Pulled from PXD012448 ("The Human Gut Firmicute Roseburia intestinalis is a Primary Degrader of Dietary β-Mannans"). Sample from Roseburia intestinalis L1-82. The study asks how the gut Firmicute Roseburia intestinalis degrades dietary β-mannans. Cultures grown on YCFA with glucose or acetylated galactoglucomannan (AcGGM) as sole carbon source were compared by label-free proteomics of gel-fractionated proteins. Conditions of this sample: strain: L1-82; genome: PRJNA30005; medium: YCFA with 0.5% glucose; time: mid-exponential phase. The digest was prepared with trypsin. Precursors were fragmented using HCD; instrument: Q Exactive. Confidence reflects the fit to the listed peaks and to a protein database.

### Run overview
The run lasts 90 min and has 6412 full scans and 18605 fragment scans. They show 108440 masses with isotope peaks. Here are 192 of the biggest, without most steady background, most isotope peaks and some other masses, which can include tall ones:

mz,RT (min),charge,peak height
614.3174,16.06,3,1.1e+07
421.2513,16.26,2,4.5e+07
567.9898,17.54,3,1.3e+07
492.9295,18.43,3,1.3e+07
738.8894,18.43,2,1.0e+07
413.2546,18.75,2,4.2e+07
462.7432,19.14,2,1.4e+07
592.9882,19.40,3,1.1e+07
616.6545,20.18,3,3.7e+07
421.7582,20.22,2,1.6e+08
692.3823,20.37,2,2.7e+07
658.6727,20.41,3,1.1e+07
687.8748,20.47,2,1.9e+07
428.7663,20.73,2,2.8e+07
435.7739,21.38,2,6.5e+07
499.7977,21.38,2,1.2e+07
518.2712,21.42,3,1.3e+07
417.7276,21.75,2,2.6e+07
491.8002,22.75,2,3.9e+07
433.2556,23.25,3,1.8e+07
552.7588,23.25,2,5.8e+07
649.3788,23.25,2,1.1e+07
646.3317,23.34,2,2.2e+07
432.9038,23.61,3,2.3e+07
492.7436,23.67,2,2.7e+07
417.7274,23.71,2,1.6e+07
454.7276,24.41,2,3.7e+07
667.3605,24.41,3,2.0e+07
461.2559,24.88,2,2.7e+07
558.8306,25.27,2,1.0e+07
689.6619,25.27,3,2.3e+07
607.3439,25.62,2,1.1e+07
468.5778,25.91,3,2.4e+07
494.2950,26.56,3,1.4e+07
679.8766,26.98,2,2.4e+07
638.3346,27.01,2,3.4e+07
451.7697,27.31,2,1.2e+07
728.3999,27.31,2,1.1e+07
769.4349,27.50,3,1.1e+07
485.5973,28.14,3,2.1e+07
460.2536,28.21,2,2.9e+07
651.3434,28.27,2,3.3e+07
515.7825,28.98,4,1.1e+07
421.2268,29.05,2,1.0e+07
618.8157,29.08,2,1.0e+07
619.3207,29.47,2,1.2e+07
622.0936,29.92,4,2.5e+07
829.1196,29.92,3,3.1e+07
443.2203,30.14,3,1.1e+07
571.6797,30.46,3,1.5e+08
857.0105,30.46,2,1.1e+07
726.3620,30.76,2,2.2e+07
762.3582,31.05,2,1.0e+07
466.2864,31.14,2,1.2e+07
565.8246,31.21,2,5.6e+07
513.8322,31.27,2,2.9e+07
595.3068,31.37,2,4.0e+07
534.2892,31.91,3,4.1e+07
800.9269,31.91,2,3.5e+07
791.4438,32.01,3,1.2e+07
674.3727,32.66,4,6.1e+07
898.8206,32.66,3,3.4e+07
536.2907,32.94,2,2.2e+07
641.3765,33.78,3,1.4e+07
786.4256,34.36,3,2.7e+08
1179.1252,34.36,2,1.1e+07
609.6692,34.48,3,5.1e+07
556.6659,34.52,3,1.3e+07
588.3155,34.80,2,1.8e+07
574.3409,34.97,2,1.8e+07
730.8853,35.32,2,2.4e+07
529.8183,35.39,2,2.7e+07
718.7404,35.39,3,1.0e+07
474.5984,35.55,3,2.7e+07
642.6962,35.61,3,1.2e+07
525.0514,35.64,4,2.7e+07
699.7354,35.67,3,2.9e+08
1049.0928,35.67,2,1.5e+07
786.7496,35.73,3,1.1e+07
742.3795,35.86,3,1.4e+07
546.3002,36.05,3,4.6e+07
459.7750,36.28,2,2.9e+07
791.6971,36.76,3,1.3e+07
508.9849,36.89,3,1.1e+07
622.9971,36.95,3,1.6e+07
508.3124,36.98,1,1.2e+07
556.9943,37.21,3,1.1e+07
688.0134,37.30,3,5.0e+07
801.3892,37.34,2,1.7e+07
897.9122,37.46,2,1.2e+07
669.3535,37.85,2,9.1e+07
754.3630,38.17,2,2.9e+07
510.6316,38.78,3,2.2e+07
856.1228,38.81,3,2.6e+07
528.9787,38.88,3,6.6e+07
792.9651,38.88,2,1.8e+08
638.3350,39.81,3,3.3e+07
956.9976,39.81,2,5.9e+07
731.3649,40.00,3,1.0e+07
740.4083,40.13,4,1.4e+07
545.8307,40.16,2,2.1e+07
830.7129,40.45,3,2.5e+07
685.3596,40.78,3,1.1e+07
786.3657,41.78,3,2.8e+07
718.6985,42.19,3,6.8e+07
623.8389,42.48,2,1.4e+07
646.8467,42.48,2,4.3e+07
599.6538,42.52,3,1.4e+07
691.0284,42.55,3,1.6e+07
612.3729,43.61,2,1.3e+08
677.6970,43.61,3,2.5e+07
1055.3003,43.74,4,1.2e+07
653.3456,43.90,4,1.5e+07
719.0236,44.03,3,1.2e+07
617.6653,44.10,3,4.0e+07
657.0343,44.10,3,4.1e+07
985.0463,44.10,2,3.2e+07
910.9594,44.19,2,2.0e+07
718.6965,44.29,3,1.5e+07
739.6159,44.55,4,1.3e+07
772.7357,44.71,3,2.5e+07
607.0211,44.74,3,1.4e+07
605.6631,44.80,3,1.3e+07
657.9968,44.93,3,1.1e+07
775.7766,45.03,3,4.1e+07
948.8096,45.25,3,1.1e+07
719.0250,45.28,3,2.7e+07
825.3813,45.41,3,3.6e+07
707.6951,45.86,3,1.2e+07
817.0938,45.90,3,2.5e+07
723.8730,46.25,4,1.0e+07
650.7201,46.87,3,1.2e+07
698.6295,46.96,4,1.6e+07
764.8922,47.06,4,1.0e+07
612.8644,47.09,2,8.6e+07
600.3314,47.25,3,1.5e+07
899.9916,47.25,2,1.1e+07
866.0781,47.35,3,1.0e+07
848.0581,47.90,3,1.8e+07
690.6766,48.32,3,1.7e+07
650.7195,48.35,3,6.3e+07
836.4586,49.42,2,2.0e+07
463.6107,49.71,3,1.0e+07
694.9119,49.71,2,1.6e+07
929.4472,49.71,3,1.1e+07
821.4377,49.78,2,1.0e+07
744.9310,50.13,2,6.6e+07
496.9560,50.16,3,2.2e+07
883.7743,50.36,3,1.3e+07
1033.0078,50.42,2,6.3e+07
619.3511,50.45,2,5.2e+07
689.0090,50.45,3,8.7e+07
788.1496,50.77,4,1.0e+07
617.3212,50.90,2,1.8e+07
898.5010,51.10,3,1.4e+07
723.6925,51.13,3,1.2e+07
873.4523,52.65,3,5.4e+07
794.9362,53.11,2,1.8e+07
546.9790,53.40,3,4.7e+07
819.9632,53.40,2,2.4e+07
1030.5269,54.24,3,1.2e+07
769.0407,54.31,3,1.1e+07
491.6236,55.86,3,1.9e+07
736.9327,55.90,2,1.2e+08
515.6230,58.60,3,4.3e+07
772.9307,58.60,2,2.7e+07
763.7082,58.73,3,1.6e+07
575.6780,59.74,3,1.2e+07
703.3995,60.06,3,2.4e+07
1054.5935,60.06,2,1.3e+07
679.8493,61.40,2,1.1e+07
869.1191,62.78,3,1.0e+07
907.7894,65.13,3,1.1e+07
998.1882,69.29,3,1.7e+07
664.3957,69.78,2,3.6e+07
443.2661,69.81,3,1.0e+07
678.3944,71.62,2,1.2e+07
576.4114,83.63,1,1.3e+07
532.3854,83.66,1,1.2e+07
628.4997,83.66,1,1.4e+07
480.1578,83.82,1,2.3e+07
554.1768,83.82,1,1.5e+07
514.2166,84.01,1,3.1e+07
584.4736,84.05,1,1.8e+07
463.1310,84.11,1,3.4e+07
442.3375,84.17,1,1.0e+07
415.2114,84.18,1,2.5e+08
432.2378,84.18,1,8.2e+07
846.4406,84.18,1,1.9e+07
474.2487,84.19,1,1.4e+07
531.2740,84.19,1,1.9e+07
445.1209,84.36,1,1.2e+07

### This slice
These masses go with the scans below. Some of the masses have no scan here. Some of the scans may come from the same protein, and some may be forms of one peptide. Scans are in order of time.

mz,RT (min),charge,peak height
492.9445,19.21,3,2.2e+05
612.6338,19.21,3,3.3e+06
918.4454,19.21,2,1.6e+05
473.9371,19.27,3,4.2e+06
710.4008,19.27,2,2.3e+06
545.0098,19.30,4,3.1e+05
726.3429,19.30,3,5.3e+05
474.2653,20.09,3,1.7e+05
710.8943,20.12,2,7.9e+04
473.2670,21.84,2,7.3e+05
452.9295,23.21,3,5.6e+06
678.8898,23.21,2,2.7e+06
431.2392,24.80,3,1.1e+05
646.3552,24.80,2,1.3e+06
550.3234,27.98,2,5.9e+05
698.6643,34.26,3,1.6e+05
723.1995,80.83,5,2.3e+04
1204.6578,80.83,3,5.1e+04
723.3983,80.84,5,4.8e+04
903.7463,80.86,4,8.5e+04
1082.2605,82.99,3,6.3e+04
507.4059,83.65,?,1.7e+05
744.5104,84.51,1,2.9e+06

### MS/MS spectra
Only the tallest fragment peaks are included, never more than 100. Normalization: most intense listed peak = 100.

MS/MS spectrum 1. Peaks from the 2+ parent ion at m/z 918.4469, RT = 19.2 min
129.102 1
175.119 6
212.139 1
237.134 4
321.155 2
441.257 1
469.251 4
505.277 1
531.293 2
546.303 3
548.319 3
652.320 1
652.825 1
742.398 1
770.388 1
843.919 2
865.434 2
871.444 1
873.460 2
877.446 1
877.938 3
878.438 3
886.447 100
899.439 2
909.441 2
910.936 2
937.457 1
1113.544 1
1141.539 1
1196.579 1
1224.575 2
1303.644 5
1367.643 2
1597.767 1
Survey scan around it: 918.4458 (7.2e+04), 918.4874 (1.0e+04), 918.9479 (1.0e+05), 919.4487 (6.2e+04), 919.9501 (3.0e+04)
Peptide: SGAPRPGFEGGQM[+15.9949]PLYR
Match confidence: 0.90
From: Large ribosomal subunit protein uL15 (rplO, C7GCY5)
Fragment ions: 175.12 is y1 | 321.16 is y2-17 | 441.26 is a5 | 469.25 is b5 | 531.29 is y4-17 | 548.32 is y4 | 742.40 is a8 | 770.39 is b8 | 871.44 is a9 | 873.46 is y8-64 | 886.45 is parent-64^2+ | 899.44 is b9 | 909.44 is parent-18^2+ | 937.46 is y8 | 1113.54 is a12 | 1141.54 is b12 | 1224.58 is b13-64 | 1303.64 is y12-64 | 1367.64 is y12 | 1597.77 is b16-64

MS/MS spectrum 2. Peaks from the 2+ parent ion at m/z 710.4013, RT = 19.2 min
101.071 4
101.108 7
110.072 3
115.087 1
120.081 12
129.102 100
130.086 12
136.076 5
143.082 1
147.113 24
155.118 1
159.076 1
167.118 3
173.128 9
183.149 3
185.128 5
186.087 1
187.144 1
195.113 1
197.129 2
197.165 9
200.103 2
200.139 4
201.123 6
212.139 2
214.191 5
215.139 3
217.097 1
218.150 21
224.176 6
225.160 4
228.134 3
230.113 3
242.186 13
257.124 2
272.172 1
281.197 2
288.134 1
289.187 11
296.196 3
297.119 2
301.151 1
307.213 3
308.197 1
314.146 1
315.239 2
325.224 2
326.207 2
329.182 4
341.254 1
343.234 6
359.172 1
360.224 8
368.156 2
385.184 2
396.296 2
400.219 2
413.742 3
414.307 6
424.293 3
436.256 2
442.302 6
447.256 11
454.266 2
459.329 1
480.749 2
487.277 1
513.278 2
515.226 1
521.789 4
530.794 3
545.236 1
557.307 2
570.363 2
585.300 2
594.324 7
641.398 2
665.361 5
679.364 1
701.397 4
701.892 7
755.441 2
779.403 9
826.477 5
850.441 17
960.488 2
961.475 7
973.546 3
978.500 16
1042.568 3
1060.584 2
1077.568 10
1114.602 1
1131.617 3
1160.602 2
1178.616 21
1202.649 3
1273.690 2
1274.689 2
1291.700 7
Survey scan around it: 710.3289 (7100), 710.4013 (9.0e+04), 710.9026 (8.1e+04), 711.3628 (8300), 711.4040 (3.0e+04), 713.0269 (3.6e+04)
Peptide: KLTVQANAFSAAAK
Match confidence: 0.99
From: Large ribosomal subunit protein uL15 (rplO, C7GCY5)
Fragment ions: 101.07 is Imm-Q | 101.11 is a1 | 115.09 is internal AA-28 | 120.08 is Imm-F | 129.10 is y1-18 | 130.09 is y1-17 | 143.08 is internal AA | 147.11 is y1 | 159.08 is internal SA | 186.09 is internal AN | 187.14 is internal LT-28 | 197.13 is internal LT-18 | 200.10 is internal QA | 200.14 is y2-18 | 201.12 is y2-17 | 214.19 is a2 | 215.14 is internal LT | 218.15 is y2 | 224.18 is b2-18 | 225.16 is b2-17 | 228.13 is internal VQ | 230.11 is internal SAA | 242.19 is b2 | 257.12 is internal ANA | 289.19 is y3 | 301.15 is internal SAAA | 314.15 is internal QAN | 315.24 is a3 | 325.22 is b3-18 | 326.21 is b3-17 | 329.18 is internal TVQ | 343.23 is b3 | 360.22 is y4 | 385.18 is internal QANA | 400.22 is internal TVQA | 413.74 is b8^2+ | 414.31 is a4 | 424.29 is b4-18 | 442.30 is b4 | 447.26 is y5 | 480.75 is y10-18^2+ | 487.28 is b9^2+ | 521.79 is b10-18^2+ | 530.79 is b10^2+ | 557.31 is b11-18^2+ | 570.36 is b5 | 594.32 is y6 | 641.40 is b6 | 665.36 is y7 | 701.40 is parent-18^2+ | 701.89 is parent-17^2+ | 755.44 is b7 | 779.40 is y8 | 826.48 is b8 | 850.44 is y9 | 960.49 is y10-18 | 961.48 is y10-17 | 973.55 is b9 | 978.50 is y10 | 1042.57 is b10-18 | 1060.58 is b10 | 1077.57 is y11 | 1131.62 is b11 | 1160.60 is y12-18 | 1178.62 is y12 | 1202.65 is b12 | 1273.69 is b13 | 1274.69 is b13 M+1 | 1291.70 is y13

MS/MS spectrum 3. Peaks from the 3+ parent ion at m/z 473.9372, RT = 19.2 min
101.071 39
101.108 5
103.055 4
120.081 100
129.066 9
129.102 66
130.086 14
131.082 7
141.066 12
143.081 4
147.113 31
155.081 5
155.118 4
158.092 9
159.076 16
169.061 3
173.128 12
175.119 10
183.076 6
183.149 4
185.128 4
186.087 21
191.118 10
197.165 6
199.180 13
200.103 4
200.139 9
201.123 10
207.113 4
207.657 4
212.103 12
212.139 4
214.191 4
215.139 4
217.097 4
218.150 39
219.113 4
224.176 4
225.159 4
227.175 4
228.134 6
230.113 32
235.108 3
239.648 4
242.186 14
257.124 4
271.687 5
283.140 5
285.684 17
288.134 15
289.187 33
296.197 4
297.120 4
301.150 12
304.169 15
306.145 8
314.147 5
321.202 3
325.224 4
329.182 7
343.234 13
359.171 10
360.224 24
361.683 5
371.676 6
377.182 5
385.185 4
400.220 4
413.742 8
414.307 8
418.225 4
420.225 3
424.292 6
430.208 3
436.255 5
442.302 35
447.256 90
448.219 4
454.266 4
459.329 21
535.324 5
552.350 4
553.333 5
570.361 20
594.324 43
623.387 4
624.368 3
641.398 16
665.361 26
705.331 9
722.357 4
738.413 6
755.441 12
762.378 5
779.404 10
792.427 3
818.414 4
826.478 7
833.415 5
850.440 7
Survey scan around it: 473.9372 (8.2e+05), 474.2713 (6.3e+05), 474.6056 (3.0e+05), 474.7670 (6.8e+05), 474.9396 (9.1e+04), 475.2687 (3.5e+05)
Same neutral mass as scan 2, in a different charge state and at about the same time. Recurring here: scan 2's y2, y3, y4, y5, y6, y7, y8 and y9.
Peptide: KLTVQANAFSAAAK
Match confidence: 0.99
From: Large ribosomal subunit protein uL15 (rplO, C7GCY5)
Fragment ions: 101.07 is Imm-Q | 101.11 is a1 | 120.08 is Imm-F | 129.10 is y1-18 | 130.09 is y1-17 | 131.08 is internal SA-28 | 141.07 is internal SA-18 | 143.08 is internal AA | 147.11 is y1 | 158.09 is internal AN-28 | 159.08 is internal SA | 186.09 is internal AN | 191.12 is internal AF-28 | 200.10 is internal QA | 200.14 is y2-18 | 201.12 is y2-17 | 207.11 is internal FS-28 | 212.10 is internal SAA-18 | 214.19 is a2 | 215.14 is internal LT | 217.10 is internal FS-18 | 218.15 is y2 | 219.11 is internal AF | 224.18 is b2-18 | 225.16 is b2-17 | 228.13 is internal VQ | 230.11 is internal SAA | 235.11 is internal FS | 242.19 is b2 | 257.12 is internal ANA | 285.68 is b5^2+ | 288.13 is internal AFS-18 | 289.19 is y3 | 301.15 is internal SAAA | 306.15 is internal AFS | 314.15 is internal QAN | 321.20 is b6^2+ | 325.22 is b3-18 | 329.18 is internal TVQ | 343.23 is b3 | 360.22 is y4 | 377.18 is internal AFSA | 385.19 is internal QANA | 400.22 is internal TVQA | 413.74 is b8^2+ | 414.31 is a4 | 424.29 is b4-18 | 442.30 is b4 | 447.26 is y5 | 552.35 is b5-18 | 553.33 is b5-17 | 570.36 is b5 | 594.32 is y6 | 623.39 is b6-18 | 624.37 is b6-17 | 641.40 is b6 | 665.36 is y7 | 738.41 is b7-17 | 755.44 is b7 | 762.38 is y8-17 | 779.40 is y8 | 826.48 is b8 | 833.42 is y9-17 | 850.44 is y9

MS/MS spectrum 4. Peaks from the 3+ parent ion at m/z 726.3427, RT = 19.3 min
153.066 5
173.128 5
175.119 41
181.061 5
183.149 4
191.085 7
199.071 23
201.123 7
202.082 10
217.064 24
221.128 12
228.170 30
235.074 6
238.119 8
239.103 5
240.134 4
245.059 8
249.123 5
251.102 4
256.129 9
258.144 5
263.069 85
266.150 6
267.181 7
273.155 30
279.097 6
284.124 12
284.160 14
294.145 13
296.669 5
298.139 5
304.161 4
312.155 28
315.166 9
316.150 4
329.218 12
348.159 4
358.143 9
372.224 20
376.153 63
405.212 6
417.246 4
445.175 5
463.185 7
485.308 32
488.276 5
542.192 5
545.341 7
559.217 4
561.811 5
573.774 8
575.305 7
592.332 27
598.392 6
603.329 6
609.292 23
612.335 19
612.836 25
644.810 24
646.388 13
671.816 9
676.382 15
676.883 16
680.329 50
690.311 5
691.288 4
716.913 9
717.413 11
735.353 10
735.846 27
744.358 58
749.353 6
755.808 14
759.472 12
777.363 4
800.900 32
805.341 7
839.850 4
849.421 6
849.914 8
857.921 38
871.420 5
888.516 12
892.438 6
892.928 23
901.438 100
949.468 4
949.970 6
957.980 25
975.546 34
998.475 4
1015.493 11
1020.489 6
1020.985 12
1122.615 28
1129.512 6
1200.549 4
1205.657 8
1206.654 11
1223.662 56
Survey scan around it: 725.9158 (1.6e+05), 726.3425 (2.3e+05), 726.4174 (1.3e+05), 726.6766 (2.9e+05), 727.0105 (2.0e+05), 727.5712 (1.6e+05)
Peptide: M[+15.9949]DLSNLQAAAGSAHSDNFRR
Match confidence: 0.99
From: Large ribosomal subunit protein uL15 (rplO, C7GCY5)
Fragment ions: 173.13 is internal LS-28 | 175.12 is y1 | 199.07 is b2-64 | 201.12 is internal LS | 202.08 is internal SN | 235.07 is a2 | 245.06 is b2-18 | 263.07 is b2 | 296.67 is y4^2+ | 298.14 is internal DLS-18 | 312.16 is b3-64 | 315.17 is internal LSN | 316.15 is internal DLS | 348.16 is a3 | 358.14 is b3-18 | 376.15 is b3 | 445.18 is b4-18 | 463.19 is b4 | 559.22 is b5-18 | 573.77 is y10^2+ | 575.31 is y4-17 | 592.33 is y4 | 609.29 is y11^2+ | 644.81 is y12^2+ | 671.82 is y13-17^2+ | 680.33 is y13^2+ | 690.31 is b6 | 735.35 is y14-18^2+ | 744.36 is y14^2+ | 777.36 is y6-17 | 800.90 is y15^2+ | 857.92 is y16^2+ | 892.44 is y17-18^2+ | 892.93 is y17-17^2+ | 901.44 is y17^2+ | 949.47 is y18-17^2+ | 949.97 is y18-17^2+ M+1 | 957.98 is y18^2+ | 1015.49 is y19^2+ | 1129.51 is y10-17 | 1200.55 is y11-17

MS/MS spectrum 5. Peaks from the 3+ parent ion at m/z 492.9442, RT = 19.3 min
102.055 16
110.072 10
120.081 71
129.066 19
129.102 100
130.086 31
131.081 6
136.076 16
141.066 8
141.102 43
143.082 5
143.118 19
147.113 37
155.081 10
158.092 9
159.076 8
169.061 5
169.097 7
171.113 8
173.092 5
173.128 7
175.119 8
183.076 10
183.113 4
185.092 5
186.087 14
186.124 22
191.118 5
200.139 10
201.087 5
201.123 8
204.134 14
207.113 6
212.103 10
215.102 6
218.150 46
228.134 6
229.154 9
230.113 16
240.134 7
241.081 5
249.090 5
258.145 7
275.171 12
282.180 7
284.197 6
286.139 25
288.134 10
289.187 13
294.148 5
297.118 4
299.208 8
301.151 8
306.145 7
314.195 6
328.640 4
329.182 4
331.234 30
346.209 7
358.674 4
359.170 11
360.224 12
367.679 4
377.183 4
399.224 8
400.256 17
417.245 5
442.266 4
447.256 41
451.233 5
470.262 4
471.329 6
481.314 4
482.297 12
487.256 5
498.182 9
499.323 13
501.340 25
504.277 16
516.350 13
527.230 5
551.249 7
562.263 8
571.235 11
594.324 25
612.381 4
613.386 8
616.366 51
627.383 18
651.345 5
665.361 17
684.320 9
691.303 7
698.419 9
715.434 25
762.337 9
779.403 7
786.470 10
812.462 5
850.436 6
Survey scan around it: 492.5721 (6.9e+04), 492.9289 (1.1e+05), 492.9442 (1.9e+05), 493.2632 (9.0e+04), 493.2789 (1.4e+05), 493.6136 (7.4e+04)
Compared with scan 3, this peptide measures about 57.02 Da heavier. The peaks in common include that scan's y2, y3, y4, y5, y6, y7, y8 and y9. Shifted by that mass, divided by the ion's charge: scan 3's b2 to 299.21, b3 to 400.26, b4 to 499.32, b5 to 627.38, b5^2+ to 314.20.
Peptide: [+57.0215]-KLTVQANAFSAAAK
Match confidence: 0.80
Not ruled out: K[+57.0215]LTVQANAFSAAAK (0.10)
Same sequence; the site is what is uncertain.
From: Large ribosomal subunit protein uL15 (rplO, C7GCY5)
Fragment ions for the leading candidate: 120.08 is Imm-F | 129.10 is y1-18 | 130.09 is y1-17 | 141.10 is b2-18^2+ | 147.11 is y1 | 186.12 is b1 | 200.14 is y2-18 | 201.12 is y2-17 | 212.10 is internal SAA-18 | 218.15 is y2 | 230.11 is internal SAA | 282.18 is b2-17 | 288.13 is internal AFS-18 | 289.19 is y3 | 299.21 is b2 | 301.15 is internal SAAA | 306.15 is internal AFS | 314.20 is b5^2+ | 329.18 is internal TVQ | 360.22 is y4 | 377.18 is internal AFSA | 400.26 is b3 | 442.27 is internal LTVQ | 447.26 is y5 | 471.33 is a4 | 481.31 is b4-18 | 482.30 is b4-17 | 499.32 is b4 | 594.32 is y6 | 627.38 is b5 | 665.36 is y7 | 698.42 is b6 | 779.40 is y8 | 812.46 is b7 | 850.44 is y9

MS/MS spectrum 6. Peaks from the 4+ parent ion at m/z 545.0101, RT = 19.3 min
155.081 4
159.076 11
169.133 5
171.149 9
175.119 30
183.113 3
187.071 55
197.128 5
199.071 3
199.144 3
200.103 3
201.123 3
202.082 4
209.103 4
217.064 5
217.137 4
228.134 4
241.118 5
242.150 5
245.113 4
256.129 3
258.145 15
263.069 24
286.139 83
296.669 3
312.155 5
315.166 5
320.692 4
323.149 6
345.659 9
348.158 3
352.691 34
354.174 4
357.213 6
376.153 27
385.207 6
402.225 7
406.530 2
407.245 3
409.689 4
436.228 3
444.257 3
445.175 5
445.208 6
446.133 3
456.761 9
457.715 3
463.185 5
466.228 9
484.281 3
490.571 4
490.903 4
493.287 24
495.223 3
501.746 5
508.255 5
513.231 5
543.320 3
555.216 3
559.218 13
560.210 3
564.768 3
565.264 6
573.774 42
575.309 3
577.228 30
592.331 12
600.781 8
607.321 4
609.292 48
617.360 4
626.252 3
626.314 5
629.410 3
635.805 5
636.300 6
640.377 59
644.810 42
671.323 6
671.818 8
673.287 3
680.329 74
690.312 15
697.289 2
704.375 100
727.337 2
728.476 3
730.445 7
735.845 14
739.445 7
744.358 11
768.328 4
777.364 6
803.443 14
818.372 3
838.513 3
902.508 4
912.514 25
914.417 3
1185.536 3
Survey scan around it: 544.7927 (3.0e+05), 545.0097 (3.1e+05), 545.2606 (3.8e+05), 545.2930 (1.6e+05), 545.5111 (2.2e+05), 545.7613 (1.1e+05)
Same neutral mass as scan 4, at another charge and at about the same time. Recurring here: scan 4's y1, y4, y4^2+, y10^2+, y11^2+, y12^2+, y13^2+ and y14^2+.
Peptide: M[+15.9949]DLSNLQAAAGSAHSDNFRR
Match confidence: 0.99
From: Large ribosomal subunit protein uL15 (rplO, C7GCY5)
Fragment ions: 159.08 is internal SA | 175.12 is y1 | 183.11 is internal LS-18 | 199.07 is b2-64 | 200.10 is internal QA | 201.12 is internal LS | 202.08 is internal SN | 209.10 is internal AH | 228.13 is internal NL | 242.15 is internal LQ | 263.07 is b2 | 296.67 is y4^2+ | 312.16 is b3-64 | 315.17 is internal LSN | 348.16 is a3 | 376.15 is b3 | 406.53 is y11^3+ | 445.18 is b4-18 | 457.72 is y7-17^2+ | 463.19 is b4 | 466.23 is y7^2+ | 501.75 is y8^2+ | 513.23 is b5-64 | 559.22 is b5-18 | 564.77 is y10-18^2+ | 565.26 is y10-17^2+ | 573.77 is y10^2+ | 575.31 is y4-17 | 577.23 is b5 | 592.33 is y4 | 600.78 is y11-17^2+ | 609.29 is y11^2+ | 626.31 is b6-64 | 635.81 is y12-18^2+ | 636.30 is y12-17^2+ | 644.81 is y12^2+ | 671.32 is y13-18^2+ | 671.82 is y13-17^2+ | 673.29 is b6-17 | 680.33 is y13^2+ | 690.31 is b6 | 744.36 is y14^2+ | 777.36 is y6-17 | 818.37 is b7 | 914.42 is y7-17

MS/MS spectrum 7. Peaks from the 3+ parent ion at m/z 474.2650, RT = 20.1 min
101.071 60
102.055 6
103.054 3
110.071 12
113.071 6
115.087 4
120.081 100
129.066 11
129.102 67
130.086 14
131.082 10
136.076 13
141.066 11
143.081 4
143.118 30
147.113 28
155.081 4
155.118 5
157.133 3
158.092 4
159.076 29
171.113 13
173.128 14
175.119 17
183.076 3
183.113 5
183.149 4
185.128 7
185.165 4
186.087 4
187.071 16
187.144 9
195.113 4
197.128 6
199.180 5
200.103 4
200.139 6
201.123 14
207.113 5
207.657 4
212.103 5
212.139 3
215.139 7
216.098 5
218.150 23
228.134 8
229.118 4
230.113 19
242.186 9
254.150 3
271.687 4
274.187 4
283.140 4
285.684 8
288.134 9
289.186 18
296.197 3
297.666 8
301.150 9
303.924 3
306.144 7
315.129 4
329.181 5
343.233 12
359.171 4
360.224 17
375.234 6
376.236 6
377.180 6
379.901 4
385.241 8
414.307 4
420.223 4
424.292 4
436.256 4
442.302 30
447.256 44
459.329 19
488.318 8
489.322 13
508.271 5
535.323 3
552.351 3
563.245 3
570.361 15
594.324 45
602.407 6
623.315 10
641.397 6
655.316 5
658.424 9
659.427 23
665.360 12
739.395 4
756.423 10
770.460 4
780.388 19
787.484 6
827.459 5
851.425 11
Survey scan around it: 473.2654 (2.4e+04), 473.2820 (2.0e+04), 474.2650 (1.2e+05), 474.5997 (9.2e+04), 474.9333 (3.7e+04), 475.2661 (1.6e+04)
Against scan 3, this peptide measures about 0.98 Da heavier. The peaks in common include that scan's b6, y1, y2, y3, y4, y5, y6 and y7. Shifted by that mass: scan 3's b7 to 756.42, b8 to 827.46, y8 to 780.39, y9 to 851.43.
Peptide: KLTVQAN[+0.9840]AFSAAAK
Match confidence: 0.99
From: Large ribosomal subunit protein uL15 (rplO, C7GCY5)
Fragment ions: 101.07 is Imm-Q | 115.09 is internal AA-28 | 120.08 is Imm-F | 129.10 is y1-18 | 130.09 is y1-17 | 131.08 is internal SA-28 | 141.07 is internal SA-18 | 143.08 is internal AA | 147.11 is y1 | 159.08 is internal SA | 187.07 is internal AN[+0.9840] | 187.14 is internal LT-28 | 197.13 is internal LT-18 | 200.10 is internal QA | 200.14 is y2-18 | 201.12 is y2-17 | 212.10 is internal SAA-18 | 215.14 is internal LT | 218.15 is y2 | 228.13 is internal VQ | 230.11 is internal SAA | 242.19 is b2 | 285.68 is b5^2+ | 288.13 is internal AFS-18 | 289.19 is y3 | 297.67 is y6^2+ | 301.15 is internal SAAA | 306.14 is internal AFS | 315.13 is internal QAN[+0.9840] | 329.18 is internal TVQ | 343.23 is b3 | 360.22 is y4 | 377.18 is internal AFSA | 414.31 is a4 | 424.29 is b4-18 | 442.30 is b4 | 447.26 is y5 | 552.35 is b5-18 | 570.36 is b5 | 594.32 is y6 | 641.40 is b6 | 665.36 is y7 | 739.40 is b7-17 | 756.42 is b7 | 780.39 is y8 | 827.46 is b8 | 851.43 is y9

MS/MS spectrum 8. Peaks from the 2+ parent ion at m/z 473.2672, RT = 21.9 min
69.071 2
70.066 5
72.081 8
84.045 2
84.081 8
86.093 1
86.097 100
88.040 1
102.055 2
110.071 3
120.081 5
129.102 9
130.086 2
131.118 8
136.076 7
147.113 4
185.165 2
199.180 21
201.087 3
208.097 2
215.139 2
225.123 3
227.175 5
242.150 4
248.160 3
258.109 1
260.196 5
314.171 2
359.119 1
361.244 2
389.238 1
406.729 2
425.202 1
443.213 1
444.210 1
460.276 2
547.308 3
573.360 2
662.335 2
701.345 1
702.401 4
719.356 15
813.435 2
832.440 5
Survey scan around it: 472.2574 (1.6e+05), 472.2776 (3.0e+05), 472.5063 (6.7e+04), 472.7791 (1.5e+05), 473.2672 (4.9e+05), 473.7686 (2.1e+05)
Peptide: ILGN[+0.9840]GELTK
Match confidence: 0.99
From: Large ribosomal subunit protein uL15 (rplO, C7GCY5)
Fragment ions: 84.05 is Imm-E-18 | 84.08 is Imm-K-17 | 86.10 is Imm-L/I | 102.06 is Imm-E | 129.10 is y1-18 | 130.09 is y1-17 | 147.11 is y1 | 199.18 is a2 | 215.14 is internal LT | 227.18 is b2 | 248.16 is y2 | 359.12 is internal GN[+0.9840]GE | 361.24 is y3 | 547.31 is y5 | 662.34 is y6 | 701.35 is y7-18 | 719.36 is y7 | 832.44 is y8

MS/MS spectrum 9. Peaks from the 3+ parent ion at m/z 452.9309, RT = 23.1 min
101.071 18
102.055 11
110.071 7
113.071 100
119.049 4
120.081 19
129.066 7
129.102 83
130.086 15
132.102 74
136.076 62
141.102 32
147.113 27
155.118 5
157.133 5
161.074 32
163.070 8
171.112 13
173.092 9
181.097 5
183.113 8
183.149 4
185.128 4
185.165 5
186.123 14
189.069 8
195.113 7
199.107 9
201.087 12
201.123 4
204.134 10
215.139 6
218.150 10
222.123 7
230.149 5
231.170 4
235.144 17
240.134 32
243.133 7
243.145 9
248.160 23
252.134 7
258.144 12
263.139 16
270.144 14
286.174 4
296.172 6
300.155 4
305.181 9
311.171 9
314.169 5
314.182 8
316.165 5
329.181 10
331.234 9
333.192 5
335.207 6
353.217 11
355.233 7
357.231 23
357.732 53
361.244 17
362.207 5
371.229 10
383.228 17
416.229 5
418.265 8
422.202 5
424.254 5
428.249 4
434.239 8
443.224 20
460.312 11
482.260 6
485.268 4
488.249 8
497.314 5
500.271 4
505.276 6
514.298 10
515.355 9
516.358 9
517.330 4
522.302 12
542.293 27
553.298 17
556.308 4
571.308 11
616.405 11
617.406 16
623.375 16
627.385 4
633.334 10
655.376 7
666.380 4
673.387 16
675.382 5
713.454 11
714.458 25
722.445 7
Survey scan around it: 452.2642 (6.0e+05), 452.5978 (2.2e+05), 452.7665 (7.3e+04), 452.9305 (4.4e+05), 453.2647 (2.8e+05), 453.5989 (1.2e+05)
Peptide: EKIEALGGKAEVI
Match confidence: 0.99
From: Large ribosomal subunit protein uL15 (rplO, C7GCY5)
Fragment ions: 102.06 is a1 | 132.10 is y1 | 230.15 is a2 | 231.17 is y2 | 240.13 is b2-18 | 258.14 is b2 | 353.22 is b3-18 | 362.21 is b7-18^2+ | 371.23 is b3 | 482.26 is b4-18 | 485.27 is y10-17^2+ | 500.27 is b4 | 553.30 is b5-18 | 571.31 is b5 | 655.38 is y7-18 | 666.38 is b6-18 | 673.39 is y7

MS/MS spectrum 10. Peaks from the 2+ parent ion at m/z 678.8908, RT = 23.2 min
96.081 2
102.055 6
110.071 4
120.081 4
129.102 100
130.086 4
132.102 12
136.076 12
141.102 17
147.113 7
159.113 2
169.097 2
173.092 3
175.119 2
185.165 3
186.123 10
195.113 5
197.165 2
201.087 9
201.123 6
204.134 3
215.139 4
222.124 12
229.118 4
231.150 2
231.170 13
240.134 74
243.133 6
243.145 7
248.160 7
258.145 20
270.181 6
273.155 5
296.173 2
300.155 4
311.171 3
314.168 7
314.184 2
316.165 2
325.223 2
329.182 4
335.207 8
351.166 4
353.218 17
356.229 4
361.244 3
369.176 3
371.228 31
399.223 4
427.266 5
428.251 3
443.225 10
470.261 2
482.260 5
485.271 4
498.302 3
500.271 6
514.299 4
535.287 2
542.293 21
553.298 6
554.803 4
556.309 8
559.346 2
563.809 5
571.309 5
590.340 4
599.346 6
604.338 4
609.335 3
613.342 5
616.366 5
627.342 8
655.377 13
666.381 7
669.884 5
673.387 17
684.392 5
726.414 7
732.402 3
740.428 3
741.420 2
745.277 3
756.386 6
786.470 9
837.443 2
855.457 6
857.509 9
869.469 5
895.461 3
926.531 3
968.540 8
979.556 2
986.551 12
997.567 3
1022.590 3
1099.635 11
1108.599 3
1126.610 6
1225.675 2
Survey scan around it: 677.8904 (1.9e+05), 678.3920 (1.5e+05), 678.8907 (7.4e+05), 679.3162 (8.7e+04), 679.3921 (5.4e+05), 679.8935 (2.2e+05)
The same neutral mass as scan 9, at another charge and at about the same time. The peaks in common include scan 9's b2, b3, b4, b5, y1, y2 and y7.
Peptide: EKIEALGGKAEVI
Match confidence: 0.99
From: Large ribosomal subunit protein uL15 (rplO, C7GCY5)
Fragment ions: 102.06 is a1 | 132.10 is y1 | 173.09 is internal EA-28 | 186.12 is internal GK | 201.09 is internal EA | 201.12 is internal EV-28 | 215.14 is internal IE-28 | 229.12 is internal EV | 231.17 is y2 | 240.13 is b2-18 | 243.13 is internal IE | 243.15 is internal GGK | 258.15 is b2 | 300.16 is internal AEV | 311.17 is internal KAE-18 | 314.18 is internal GGKA | 329.18 is internal KAE | 353.22 is b3-18 | 356.23 is internal LGGK | 371.23 is b3 | 428.25 is internal KAEV | 482.26 is b4-18 | 485.27 is y10-17^2+ | 500.27 is b4 | 553.30 is b5-18 | 554.80 is b11-18^2+ | 559.35 is y5 | 563.81 is b11^2+ | 571.31 is b5 | 604.34 is b12-18^2+ | 613.34 is b12^2+ | 616.37 is y6 | 655.38 is y7-18 | 666.38 is b6-18 | 669.88 is parent-18^2+ | 673.39 is y7 | 684.39 is b6 | 741.42 is b7 | 786.47 is y8 | 857.51 is y9 | 926.53 is b9 | 968.54 is y10-18 | 979.56 is b10-18 | 986.55 is y10 | 997.57 is b10 | 1099.64 is y11 | 1108.60 is b11-18 | 1126.61 is b11 | 1225.68 is b12

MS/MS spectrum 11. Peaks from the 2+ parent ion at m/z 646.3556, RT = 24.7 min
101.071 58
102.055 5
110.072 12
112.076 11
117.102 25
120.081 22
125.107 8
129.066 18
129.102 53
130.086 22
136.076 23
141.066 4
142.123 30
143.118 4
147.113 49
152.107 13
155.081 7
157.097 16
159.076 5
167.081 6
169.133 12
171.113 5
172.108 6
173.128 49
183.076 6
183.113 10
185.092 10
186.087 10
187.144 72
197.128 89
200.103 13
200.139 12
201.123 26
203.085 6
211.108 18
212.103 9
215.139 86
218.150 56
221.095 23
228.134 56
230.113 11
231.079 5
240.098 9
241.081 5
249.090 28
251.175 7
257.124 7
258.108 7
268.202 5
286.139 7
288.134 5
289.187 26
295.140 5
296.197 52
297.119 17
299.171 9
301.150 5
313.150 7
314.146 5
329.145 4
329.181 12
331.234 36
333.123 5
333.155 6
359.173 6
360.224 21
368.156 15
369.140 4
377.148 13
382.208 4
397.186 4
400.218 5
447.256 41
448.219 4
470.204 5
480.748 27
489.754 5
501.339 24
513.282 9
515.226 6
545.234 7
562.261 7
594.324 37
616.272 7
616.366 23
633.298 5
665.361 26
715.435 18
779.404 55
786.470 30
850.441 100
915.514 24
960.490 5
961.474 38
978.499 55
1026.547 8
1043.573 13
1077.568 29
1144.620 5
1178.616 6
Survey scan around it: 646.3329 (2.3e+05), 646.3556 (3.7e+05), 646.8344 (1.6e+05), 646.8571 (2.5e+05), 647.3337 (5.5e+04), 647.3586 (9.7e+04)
Compared with scan 2, this peptide measures about 128.09 Da lighter. Shared peaks include that scan's y5, y6, y7, y8, y9, y10, y11 and y12. Moved by the same mass: scan 2's b3 to 215.14 (b2 here).
Peptide: LTVQANAFSAAAK
Match confidence: 0.99
From: Large ribosomal subunit protein uL15 (rplO, C7GCY5)
Fragment ions: 101.07 is Imm-Q | 120.08 is Imm-F | 129.10 is y1-18 | 130.09 is y1-17 | 141.07 is internal SA-18 | 147.11 is y1 | 159.08 is internal SA | 172.11 is internal QA-28 | 186.09 is internal AN | 187.14 is a2 | 197.13 is b2-18 | 200.10 is internal QA | 200.14 is y2-18 | 201.12 is y2-17 | 212.10 is internal SAA-18 | 215.14 is b2 | 218.15 is y2 | 228.13 is internal VQ | 230.11 is internal SAA | 257.12 is internal ANA | 289.19 is y3 | 296.20 is b3-18 | 299.17 is internal VQA | 301.15 is internal SAAA | 314.15 is internal QAN | 329.18 is internal TVQ | 333.16 is internal NAF | 360.22 is y4 | 400.22 is internal TVQA | 447.26 is y5 | 480.75 is y10-18^2+ | 489.75 is y10^2+ | 594.32 is y6 | 665.36 is y7 | 779.40 is y8 | 850.44 is y9 | 960.49 is y10-18 | 961.47 is y10-17 | 978.50 is y10 | 1077.57 is y11 | 1178.62 is y12
Probable co-eluting peptide: M[+15.9949]TQEAVDGILAK, charge 2, m/z 646.33; its peaks: 249.09 is b2 | 331.23 is y3 | 377.15 is b3 | 501.34 is y5 | 616.37 is y6 | 715.44 is y7 | 786.47 is y8 | 915.51 is y9 | 1043.57 is y10 | 1144.62 is y11

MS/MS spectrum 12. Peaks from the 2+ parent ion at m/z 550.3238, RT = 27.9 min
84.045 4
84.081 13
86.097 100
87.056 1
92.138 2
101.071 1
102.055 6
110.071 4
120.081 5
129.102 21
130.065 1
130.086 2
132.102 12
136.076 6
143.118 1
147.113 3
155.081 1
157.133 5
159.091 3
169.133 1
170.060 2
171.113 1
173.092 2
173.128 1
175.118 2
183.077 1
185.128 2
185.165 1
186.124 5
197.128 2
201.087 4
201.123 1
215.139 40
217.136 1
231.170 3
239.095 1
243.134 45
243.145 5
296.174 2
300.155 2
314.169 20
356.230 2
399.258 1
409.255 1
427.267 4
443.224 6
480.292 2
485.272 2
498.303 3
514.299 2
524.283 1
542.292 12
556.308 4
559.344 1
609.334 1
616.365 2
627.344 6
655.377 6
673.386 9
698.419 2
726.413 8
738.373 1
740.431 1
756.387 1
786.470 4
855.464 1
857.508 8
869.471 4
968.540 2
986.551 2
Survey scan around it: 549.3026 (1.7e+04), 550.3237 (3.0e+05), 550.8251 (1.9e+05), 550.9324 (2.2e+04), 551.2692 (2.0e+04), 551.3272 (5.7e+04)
Relative to scan 10, this peptide measures about 257.13 Da lighter. Shared peaks include that scan's y1, y2, y5, y6, y7, y8, y9 and y10. Moved by the same mass: scan 10's b4 to 243.13 (b2 here), b5 to 314.17 (b3 here), b10 to 740.43 (b8 here), b11 to 869.47 (b9 here), b12 to 968.54 (b10 here).
Peptide: IEALGGKAEVI
Match confidence: 0.99
From: Large ribosomal subunit protein uL15 (rplO, C7GCY5)
Fragment ions: 84.05 is Imm-E-18 | 84.08 is Imm-K-17 | 86.10 is Imm-L/I | 102.06 is Imm-E | 132.10 is y1 | 143.12 is internal LG-28 | 157.13 is internal AL-28 | 171.11 is internal LG | 173.09 is internal EA-28 | 183.08 is internal EA-18 | 185.13 is internal AL | 186.12 is internal GK | 201.09 is internal EA | 215.14 is a2 | 231.17 is y2 | 243.13 is b2 | 243.15 is internal GGK | 300.16 is internal AEV | 314.17 is b3 | 356.23 is internal LGGK | 559.34 is y5 | 616.37 is y6 | 655.38 is y7-18 | 673.39 is y7 | 740.43 is b8 | 786.47 is y8 | 857.51 is y9 | 869.47 is b9 | 968.54 is b10 | 986.55 is y10

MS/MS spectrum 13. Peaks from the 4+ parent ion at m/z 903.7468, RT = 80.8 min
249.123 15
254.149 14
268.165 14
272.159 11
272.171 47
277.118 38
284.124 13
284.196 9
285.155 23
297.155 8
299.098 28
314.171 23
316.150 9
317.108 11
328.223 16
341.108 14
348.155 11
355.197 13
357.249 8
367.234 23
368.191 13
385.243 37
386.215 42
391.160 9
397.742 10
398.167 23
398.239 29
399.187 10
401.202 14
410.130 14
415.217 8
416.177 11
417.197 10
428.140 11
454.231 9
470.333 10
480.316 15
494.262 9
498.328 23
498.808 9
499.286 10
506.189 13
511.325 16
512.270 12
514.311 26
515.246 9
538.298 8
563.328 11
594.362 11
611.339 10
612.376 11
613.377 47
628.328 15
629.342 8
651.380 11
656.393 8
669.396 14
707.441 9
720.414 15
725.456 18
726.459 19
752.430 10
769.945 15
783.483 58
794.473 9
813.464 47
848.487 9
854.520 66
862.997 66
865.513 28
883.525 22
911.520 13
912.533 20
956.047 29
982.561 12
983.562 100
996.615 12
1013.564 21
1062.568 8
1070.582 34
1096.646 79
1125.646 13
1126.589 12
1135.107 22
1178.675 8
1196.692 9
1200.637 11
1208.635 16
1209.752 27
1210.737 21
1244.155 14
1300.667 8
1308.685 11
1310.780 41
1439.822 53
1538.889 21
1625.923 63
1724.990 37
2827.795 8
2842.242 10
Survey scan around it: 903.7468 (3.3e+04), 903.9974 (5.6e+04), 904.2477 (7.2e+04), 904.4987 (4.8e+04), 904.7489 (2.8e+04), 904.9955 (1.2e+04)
Peptide: TIIGINLSALEAFENDSVVSVETLIEAGIVKNPR
Match confidence: 0.99
From: Large ribosomal subunit protein uL15 (rplO, C7GCY5)
Fragment ions: 249.12 is internal FE-28 | 254.15 is internal LSA-18 | 272.16 is internal LSA | 272.17 is y2 | 277.12 is internal FE | 284.20 is internal IIG | 285.16 is internal GIN | 299.10 is internal NDS-18 | 314.17 is internal ALE | 316.15 is internal SVE | 317.11 is internal NDS | 328.22 is b3 | 348.16 is internal EAF | 357.25 is a4 | 367.23 is b4-18 | 385.24 is b4 | 386.22 is y3 | 391.16 is internal FEN | 398.24 is internal IGIN | 401.20 is internal SALE | 415.22 is internal VSVE | 416.18 is internal NDSV | 417.20 is internal SVET | 470.33 is a5 | 480.32 is b5-18 | 498.33 is b5 | 506.19 is internal FEND | 514.31 is y4 | 594.36 is b6-18 | 612.38 is b6 | 613.38 is y5 | 707.44 is b7-18 | 720.41 is y13^2+ | 725.46 is b7 | 726.46 is y6 | 769.95 is y14^2+ | 783.48 is y7 | 794.47 is b8-18 | 813.46 is y15^2+ | 854.52 is y8 | 863.00 is y16^2+ | 865.51 is b9-18 | 883.53 is b9 | 912.53 is y17^2+ | 956.05 is y18^2+ | 983.56 is y9 | 996.62 is b10 | 1013.56 is y19^2+ | 1070.58 is y20^2+ | 1096.65 is y10 | 1125.65 is b11 | 1126.59 is y21-17^2+ | 1135.11 is y21^2+ | 1178.68 is b12-18 | 1196.69 is b12 | 1208.64 is y22^2+ | 1244.16 is y23^2+ | 1308.69 is y24^2+ | 1310.78 is y12 | 1439.82 is y13 | 1538.89 is y14 | 1625.92 is y15 | 1724.99 is y16

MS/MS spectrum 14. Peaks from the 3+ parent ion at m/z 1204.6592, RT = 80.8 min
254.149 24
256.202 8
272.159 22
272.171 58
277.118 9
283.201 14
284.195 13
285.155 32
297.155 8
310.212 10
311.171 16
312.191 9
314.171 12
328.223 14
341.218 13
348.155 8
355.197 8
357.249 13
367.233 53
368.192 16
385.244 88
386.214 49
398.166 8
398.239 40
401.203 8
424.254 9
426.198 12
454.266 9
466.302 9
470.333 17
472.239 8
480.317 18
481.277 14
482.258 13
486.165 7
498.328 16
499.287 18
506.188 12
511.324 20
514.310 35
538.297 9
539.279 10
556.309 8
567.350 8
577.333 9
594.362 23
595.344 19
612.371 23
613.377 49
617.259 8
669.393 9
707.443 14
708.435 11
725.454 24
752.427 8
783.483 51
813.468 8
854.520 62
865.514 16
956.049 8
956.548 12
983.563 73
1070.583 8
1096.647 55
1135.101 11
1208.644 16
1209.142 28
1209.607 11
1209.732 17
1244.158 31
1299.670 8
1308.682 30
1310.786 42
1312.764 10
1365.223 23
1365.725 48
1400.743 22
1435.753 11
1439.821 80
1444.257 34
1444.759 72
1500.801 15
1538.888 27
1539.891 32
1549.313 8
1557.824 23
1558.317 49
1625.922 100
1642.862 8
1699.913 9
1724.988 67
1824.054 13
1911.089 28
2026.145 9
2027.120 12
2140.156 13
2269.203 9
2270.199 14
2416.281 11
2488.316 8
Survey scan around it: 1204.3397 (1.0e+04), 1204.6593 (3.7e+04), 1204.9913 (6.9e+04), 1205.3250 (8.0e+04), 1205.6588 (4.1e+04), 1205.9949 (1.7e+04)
The same neutral mass as scan 13, in a different charge state and at about the same time. Recurring here: scan 13's y15^2+, y16, y18^2+, y20^2+, y21^2+, y22^2+, y23^2+ and y24^2+.
Peptide: TIIGINLSALEAFENDSVVSVETLIEAGIVKNPR
Match confidence: 0.99
From: Large ribosomal subunit protein uL15 (rplO, C7GCY5)
Fragment ions: 254.15 is internal LSA-18 | 272.16 is internal LSA | 272.17 is y2 | 277.12 is internal FE | 284.20 is internal IIG | 285.16 is internal GIN | 310.21 is b3-18 | 314.17 is internal ALE | 328.22 is b3 | 341.22 is internal INL | 348.16 is internal EAF | 357.25 is a4 | 367.23 is b4-18 | 385.24 is b4 | 386.21 is y3 | 398.24 is internal IGIN | 401.20 is internal SALE | 470.33 is a5 | 480.32 is b5-18 | 498.33 is b5 | 506.19 is internal FEND | 514.31 is y4 | 594.36 is b6-18 | 595.34 is b6-17 | 612.37 is b6 | 613.38 is y5 | 707.44 is b7-18 | 708.44 is b7-17 | 725.45 is b7 | 783.48 is y7 | 813.47 is y15^2+ | 854.52 is y8 | 865.51 is b9-18 | 956.05 is y18^2+ | 956.55 is y18^2+ M+1 | 983.56 is y9 | 1070.58 is y20^2+ | 1096.65 is y10 | 1135.10 is y21^2+ | 1208.64 is y22^2+ | 1209.14 is y22^2+ M+1 | 1209.73 is y11 | 1244.16 is y23^2+ | 1299.67 is y24-18^2+ | 1308.68 is y24^2+ | 1310.79 is y12 | 1365.22 is y25^2+ | 1365.73 is y25^2+ M+1 | 1400.74 is y26^2+ | 1435.75 is y27-17^2+ | 1439.82 is y13 | 1444.26 is y27^2+ | 1444.76 is y27^2+ M+1 | 1500.80 is y28^2+ | 1538.89 is y14 | 1539.89 is y14 M+1 | 1549.31 is y29-17^2+ | 1557.82 is y29^2+ | 1558.32 is y29^2+ M+1 | 1625.92 is y15 | 1642.86 is y31^2+ | 1724.99 is y16 | 1824.05 is y17 | 1911.09 is y18 | 2140.16 is y20 | 2269.20 is y21 | 2270.20 is y21 M+1 | 2416.28 is y22

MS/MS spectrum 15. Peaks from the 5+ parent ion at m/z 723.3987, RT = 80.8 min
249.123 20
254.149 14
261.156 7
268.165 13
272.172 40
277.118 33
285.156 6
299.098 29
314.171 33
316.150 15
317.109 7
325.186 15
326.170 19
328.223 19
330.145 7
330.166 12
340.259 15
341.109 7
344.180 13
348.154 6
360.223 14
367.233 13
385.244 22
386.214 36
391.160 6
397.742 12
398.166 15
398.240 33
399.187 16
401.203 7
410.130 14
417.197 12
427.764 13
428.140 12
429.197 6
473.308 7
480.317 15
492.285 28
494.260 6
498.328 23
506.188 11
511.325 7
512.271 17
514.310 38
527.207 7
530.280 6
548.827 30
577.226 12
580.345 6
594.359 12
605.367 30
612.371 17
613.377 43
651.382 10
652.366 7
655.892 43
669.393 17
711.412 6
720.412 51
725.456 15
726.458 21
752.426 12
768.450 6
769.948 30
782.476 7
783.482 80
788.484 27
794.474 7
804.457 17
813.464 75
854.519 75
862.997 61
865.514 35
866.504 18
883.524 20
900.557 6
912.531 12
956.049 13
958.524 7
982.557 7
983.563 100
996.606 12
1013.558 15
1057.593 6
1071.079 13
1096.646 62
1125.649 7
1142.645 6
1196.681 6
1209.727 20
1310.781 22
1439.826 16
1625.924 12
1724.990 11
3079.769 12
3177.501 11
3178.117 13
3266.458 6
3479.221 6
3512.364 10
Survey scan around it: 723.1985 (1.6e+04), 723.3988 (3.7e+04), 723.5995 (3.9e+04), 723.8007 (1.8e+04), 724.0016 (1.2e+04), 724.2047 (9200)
Against scan 13, this peptide measures about 1.00 Da heavier. Shared peaks include scan 13's y14^2+, y15, y15^2+, y16, y16^2+, y17^2+, y18^2+ and y19^2+. Shifted by that mass, divided by the ion's charge: scan 13's y20^2+ to 1071.08.
Peptide: TIIGINLSALEAFEN[+0.9840]DSVVSVETLIEAGIVKNPR
Match confidence: 0.50
Not ruled out: TIIGINLSALEAFENDSVVSVETLIEAGIVKNPR picked at isotope +1 (0.35)
The 1 Da shift has two readings: isotope or deamidation.
From: Large ribosomal subunit protein uL15 (rplO, C7GCY5)
Fragment ions for the leading candidate: 249.12 is internal FE-28 | 272.17 is y2 | 277.12 is internal FE | 285.16 is internal GIN | 314.17 is internal ALE | 316.15 is internal SVE | 326.17 is internal ETL-18 | 328.22 is b3 | 330.15 is internal EAF-18 | 330.17 is internal VET | 344.18 is internal ETL | 348.15 is internal EAF | 367.23 is b4-18 | 385.24 is b4 | 386.21 is y3 | 398.24 is internal IGIN | 401.20 is internal SALE | 417.20 is internal SVET | 427.76 is y8^2+ | 480.32 is b5-18 | 492.29 is y9^2+ | 498.33 is b5 | 514.31 is y4 | 548.83 is y10^2+ | 594.36 is b6-18 | 605.37 is y11^2+ | 612.37 is b6 | 613.38 is y5 | 655.89 is y12^2+ | 711.41 is y13-18^2+ | 720.41 is y13^2+ | 725.46 is b7 | 726.46 is y6 | 769.95 is y14^2+ | 783.48 is y7 | 794.47 is b8-18 | 804.46 is y15-18^2+ | 813.46 is y15^2+ | 854.52 is y8 | 863.00 is y16^2+ | 865.51 is b9-18 | 866.50 is b9-17 | 883.52 is b9 | 912.53 is y17^2+ | 956.05 is y18^2+ | 983.56 is y9 | 996.61 is b10 | 1013.56 is y19^2+ | 1071.08 is y20^2+ | 1096.65 is y10 | 1125.65 is b11 | 1196.68 is b12 | 1209.73 is y11 | 1310.78 is y12 | 1439.83 is y13 | 1625.92 is y15 | 1724.99 is y16

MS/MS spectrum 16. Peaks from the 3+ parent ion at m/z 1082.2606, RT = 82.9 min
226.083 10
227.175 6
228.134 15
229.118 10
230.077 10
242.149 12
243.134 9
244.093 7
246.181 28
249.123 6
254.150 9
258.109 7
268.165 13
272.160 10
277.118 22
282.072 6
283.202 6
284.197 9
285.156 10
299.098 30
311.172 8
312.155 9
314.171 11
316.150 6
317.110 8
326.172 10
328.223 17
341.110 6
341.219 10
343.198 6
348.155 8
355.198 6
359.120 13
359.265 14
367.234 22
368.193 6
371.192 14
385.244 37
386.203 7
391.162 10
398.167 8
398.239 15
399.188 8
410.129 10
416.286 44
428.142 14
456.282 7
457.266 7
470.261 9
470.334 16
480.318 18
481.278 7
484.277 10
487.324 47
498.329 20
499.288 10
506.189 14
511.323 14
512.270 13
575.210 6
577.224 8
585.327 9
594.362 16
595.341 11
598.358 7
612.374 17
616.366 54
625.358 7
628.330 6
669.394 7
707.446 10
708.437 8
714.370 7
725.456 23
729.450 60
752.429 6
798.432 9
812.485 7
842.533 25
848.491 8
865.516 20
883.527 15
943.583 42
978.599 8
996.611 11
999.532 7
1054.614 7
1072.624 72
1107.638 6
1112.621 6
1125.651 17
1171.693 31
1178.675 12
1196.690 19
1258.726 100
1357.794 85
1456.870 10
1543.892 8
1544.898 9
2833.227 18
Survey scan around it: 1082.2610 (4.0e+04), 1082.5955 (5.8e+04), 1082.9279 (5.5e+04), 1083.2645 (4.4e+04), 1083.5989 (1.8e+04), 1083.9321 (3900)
Compared with scan 14, the neutral mass is about 367.20 Da lighter. Recurring here: scan 14's b3, b4, b5, b6 and b7. Moved by the same mass: that scan's y5 to 246.18 (y2 here), y7 to 416.29 (y4 here), y8 to 487.32 (y5 here), y9 to 616.37 (y6 here), y10 to 729.45 (y7 here).
Peptide: TIIGINLSALEAFENDSVVSVETLIEAGIVK
Match confidence: 0.99
From: Large ribosomal subunit protein uL15 (rplO, C7GCY5)
Fragment ions: 226.08 is internal EN-18 | 227.18 is internal II | 228.13 is internal IN | 229.12 is internal VE | 230.08 is internal ND | 242.15 is internal AGI | 243.13 is internal LE | 244.09 is internal EN | 246.18 is y2 | 249.12 is internal FE-28 | 254.15 is internal LSA-18 | 258.11 is internal EAG | 272.16 is internal LSA | 277.12 is internal FE | 284.20 is internal IIG | 285.16 is internal GIN | 299.10 is internal NDS-18 | 314.17 is internal ALE | 316.15 is internal SVE | 317.11 is internal NDS | 328.22 is b3 | 341.11 is internal END-18 | 341.22 is internal INL | 348.16 is internal EAF | 359.12 is internal END | 359.27 is y3 | 367.23 is b4-18 | 371.19 is internal IEAG | 385.24 is b4 | 386.20 is internal NLSA | 391.16 is internal FEN | 398.24 is internal IGIN | 416.29 is y4 | 457.27 is internal ETLI | 470.33 is a5 | 480.32 is b5-18 | 487.32 is y5 | 498.33 is b5 | 506.19 is internal FEND | 594.36 is b6-18 | 595.34 is b6-17 | 598.36 is y6-18 | 612.37 is b6 | 616.37 is y6 | 707.45 is b7-18 | 725.46 is b7 | 729.45 is y7 | 812.49 is b8 | 842.53 is y8 | 865.52 is b9-18 | 883.53 is b9 | 943.58 is y9 | 978.60 is b10-18 | 996.61 is b10 | 1054.61 is y10-18 | 1072.62 is y10 | 1107.64 is b11-18 | 1125.65 is b11 | 1171.69 is y11 | 1178.68 is b12-18 | 1196.69 is b12 | 1258.73 is y12 | 1357.79 is y13 | 1456.87 is y14 | 1543.89 is y15 | 1544.90 is y15 M+1

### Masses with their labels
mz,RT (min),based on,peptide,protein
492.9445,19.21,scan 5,[+57.0215]-KLTVQANAFSAAAK (site uncertain),rplO
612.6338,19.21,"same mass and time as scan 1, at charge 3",SGAPRPGFEGGQM[+15.9949]PLYR,rplO
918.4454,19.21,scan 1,SGAPRPGFEGGQM[+15.9949]PLYR,rplO
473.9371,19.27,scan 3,KLTVQANAFSAAAK,rplO
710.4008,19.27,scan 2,KLTVQANAFSAAAK,rplO
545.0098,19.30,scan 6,M[+15.9949]DLSNLQAAAGSAHSDNFRR,rplO
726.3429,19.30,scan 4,M[+15.9949]DLSNLQAAAGSAHSDNFRR,rplO
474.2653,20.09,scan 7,KLTVQAN[+0.9840]AFSAAAK,rplO
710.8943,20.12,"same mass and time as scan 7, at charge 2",KLTVQAN[+0.9840]AFSAAAK,rplO
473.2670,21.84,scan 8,ILGN[+0.9840]GELTK,rplO
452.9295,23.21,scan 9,EKIEALGGKAEVI,rplO
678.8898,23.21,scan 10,EKIEALGGKAEVI,rplO
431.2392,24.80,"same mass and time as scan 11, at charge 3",LTVQANAFSAAAK,rplO
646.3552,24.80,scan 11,LTVQANAFSAAAK,rplO
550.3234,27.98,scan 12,IEALGGKAEVI,rplO
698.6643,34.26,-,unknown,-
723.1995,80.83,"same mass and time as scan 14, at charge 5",TIIGINLSALEAFENDSVVSVETLIEAGIVKNPR,rplO
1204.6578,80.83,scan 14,TIIGINLSALEAFENDSVVSVETLIEAGIVKNPR,rplO
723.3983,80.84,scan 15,TIIGINLSALEAFEN[+0.9840]DSVVSVETLIEAGIVKNPR (uncertain),rplO
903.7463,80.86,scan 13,TIIGINLSALEAFENDSVVSVETLIEAGIVKNPR,rplO
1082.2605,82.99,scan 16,TIIGINLSALEAFENDSVVSVETLIEAGIVK,rplO
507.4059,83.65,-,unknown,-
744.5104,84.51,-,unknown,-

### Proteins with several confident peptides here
- Scans 1, 2, 3, 4, 5, 6, 7, 8, 9, 10, 11, 12, 13, 14, 15 and 16: 9 peptides of Large ribosomal subunit protein uL15 (rplO, C7GCY5). These scans cover residues 1-20, 43-59, 73-106 and 111-146 of its 146 residues.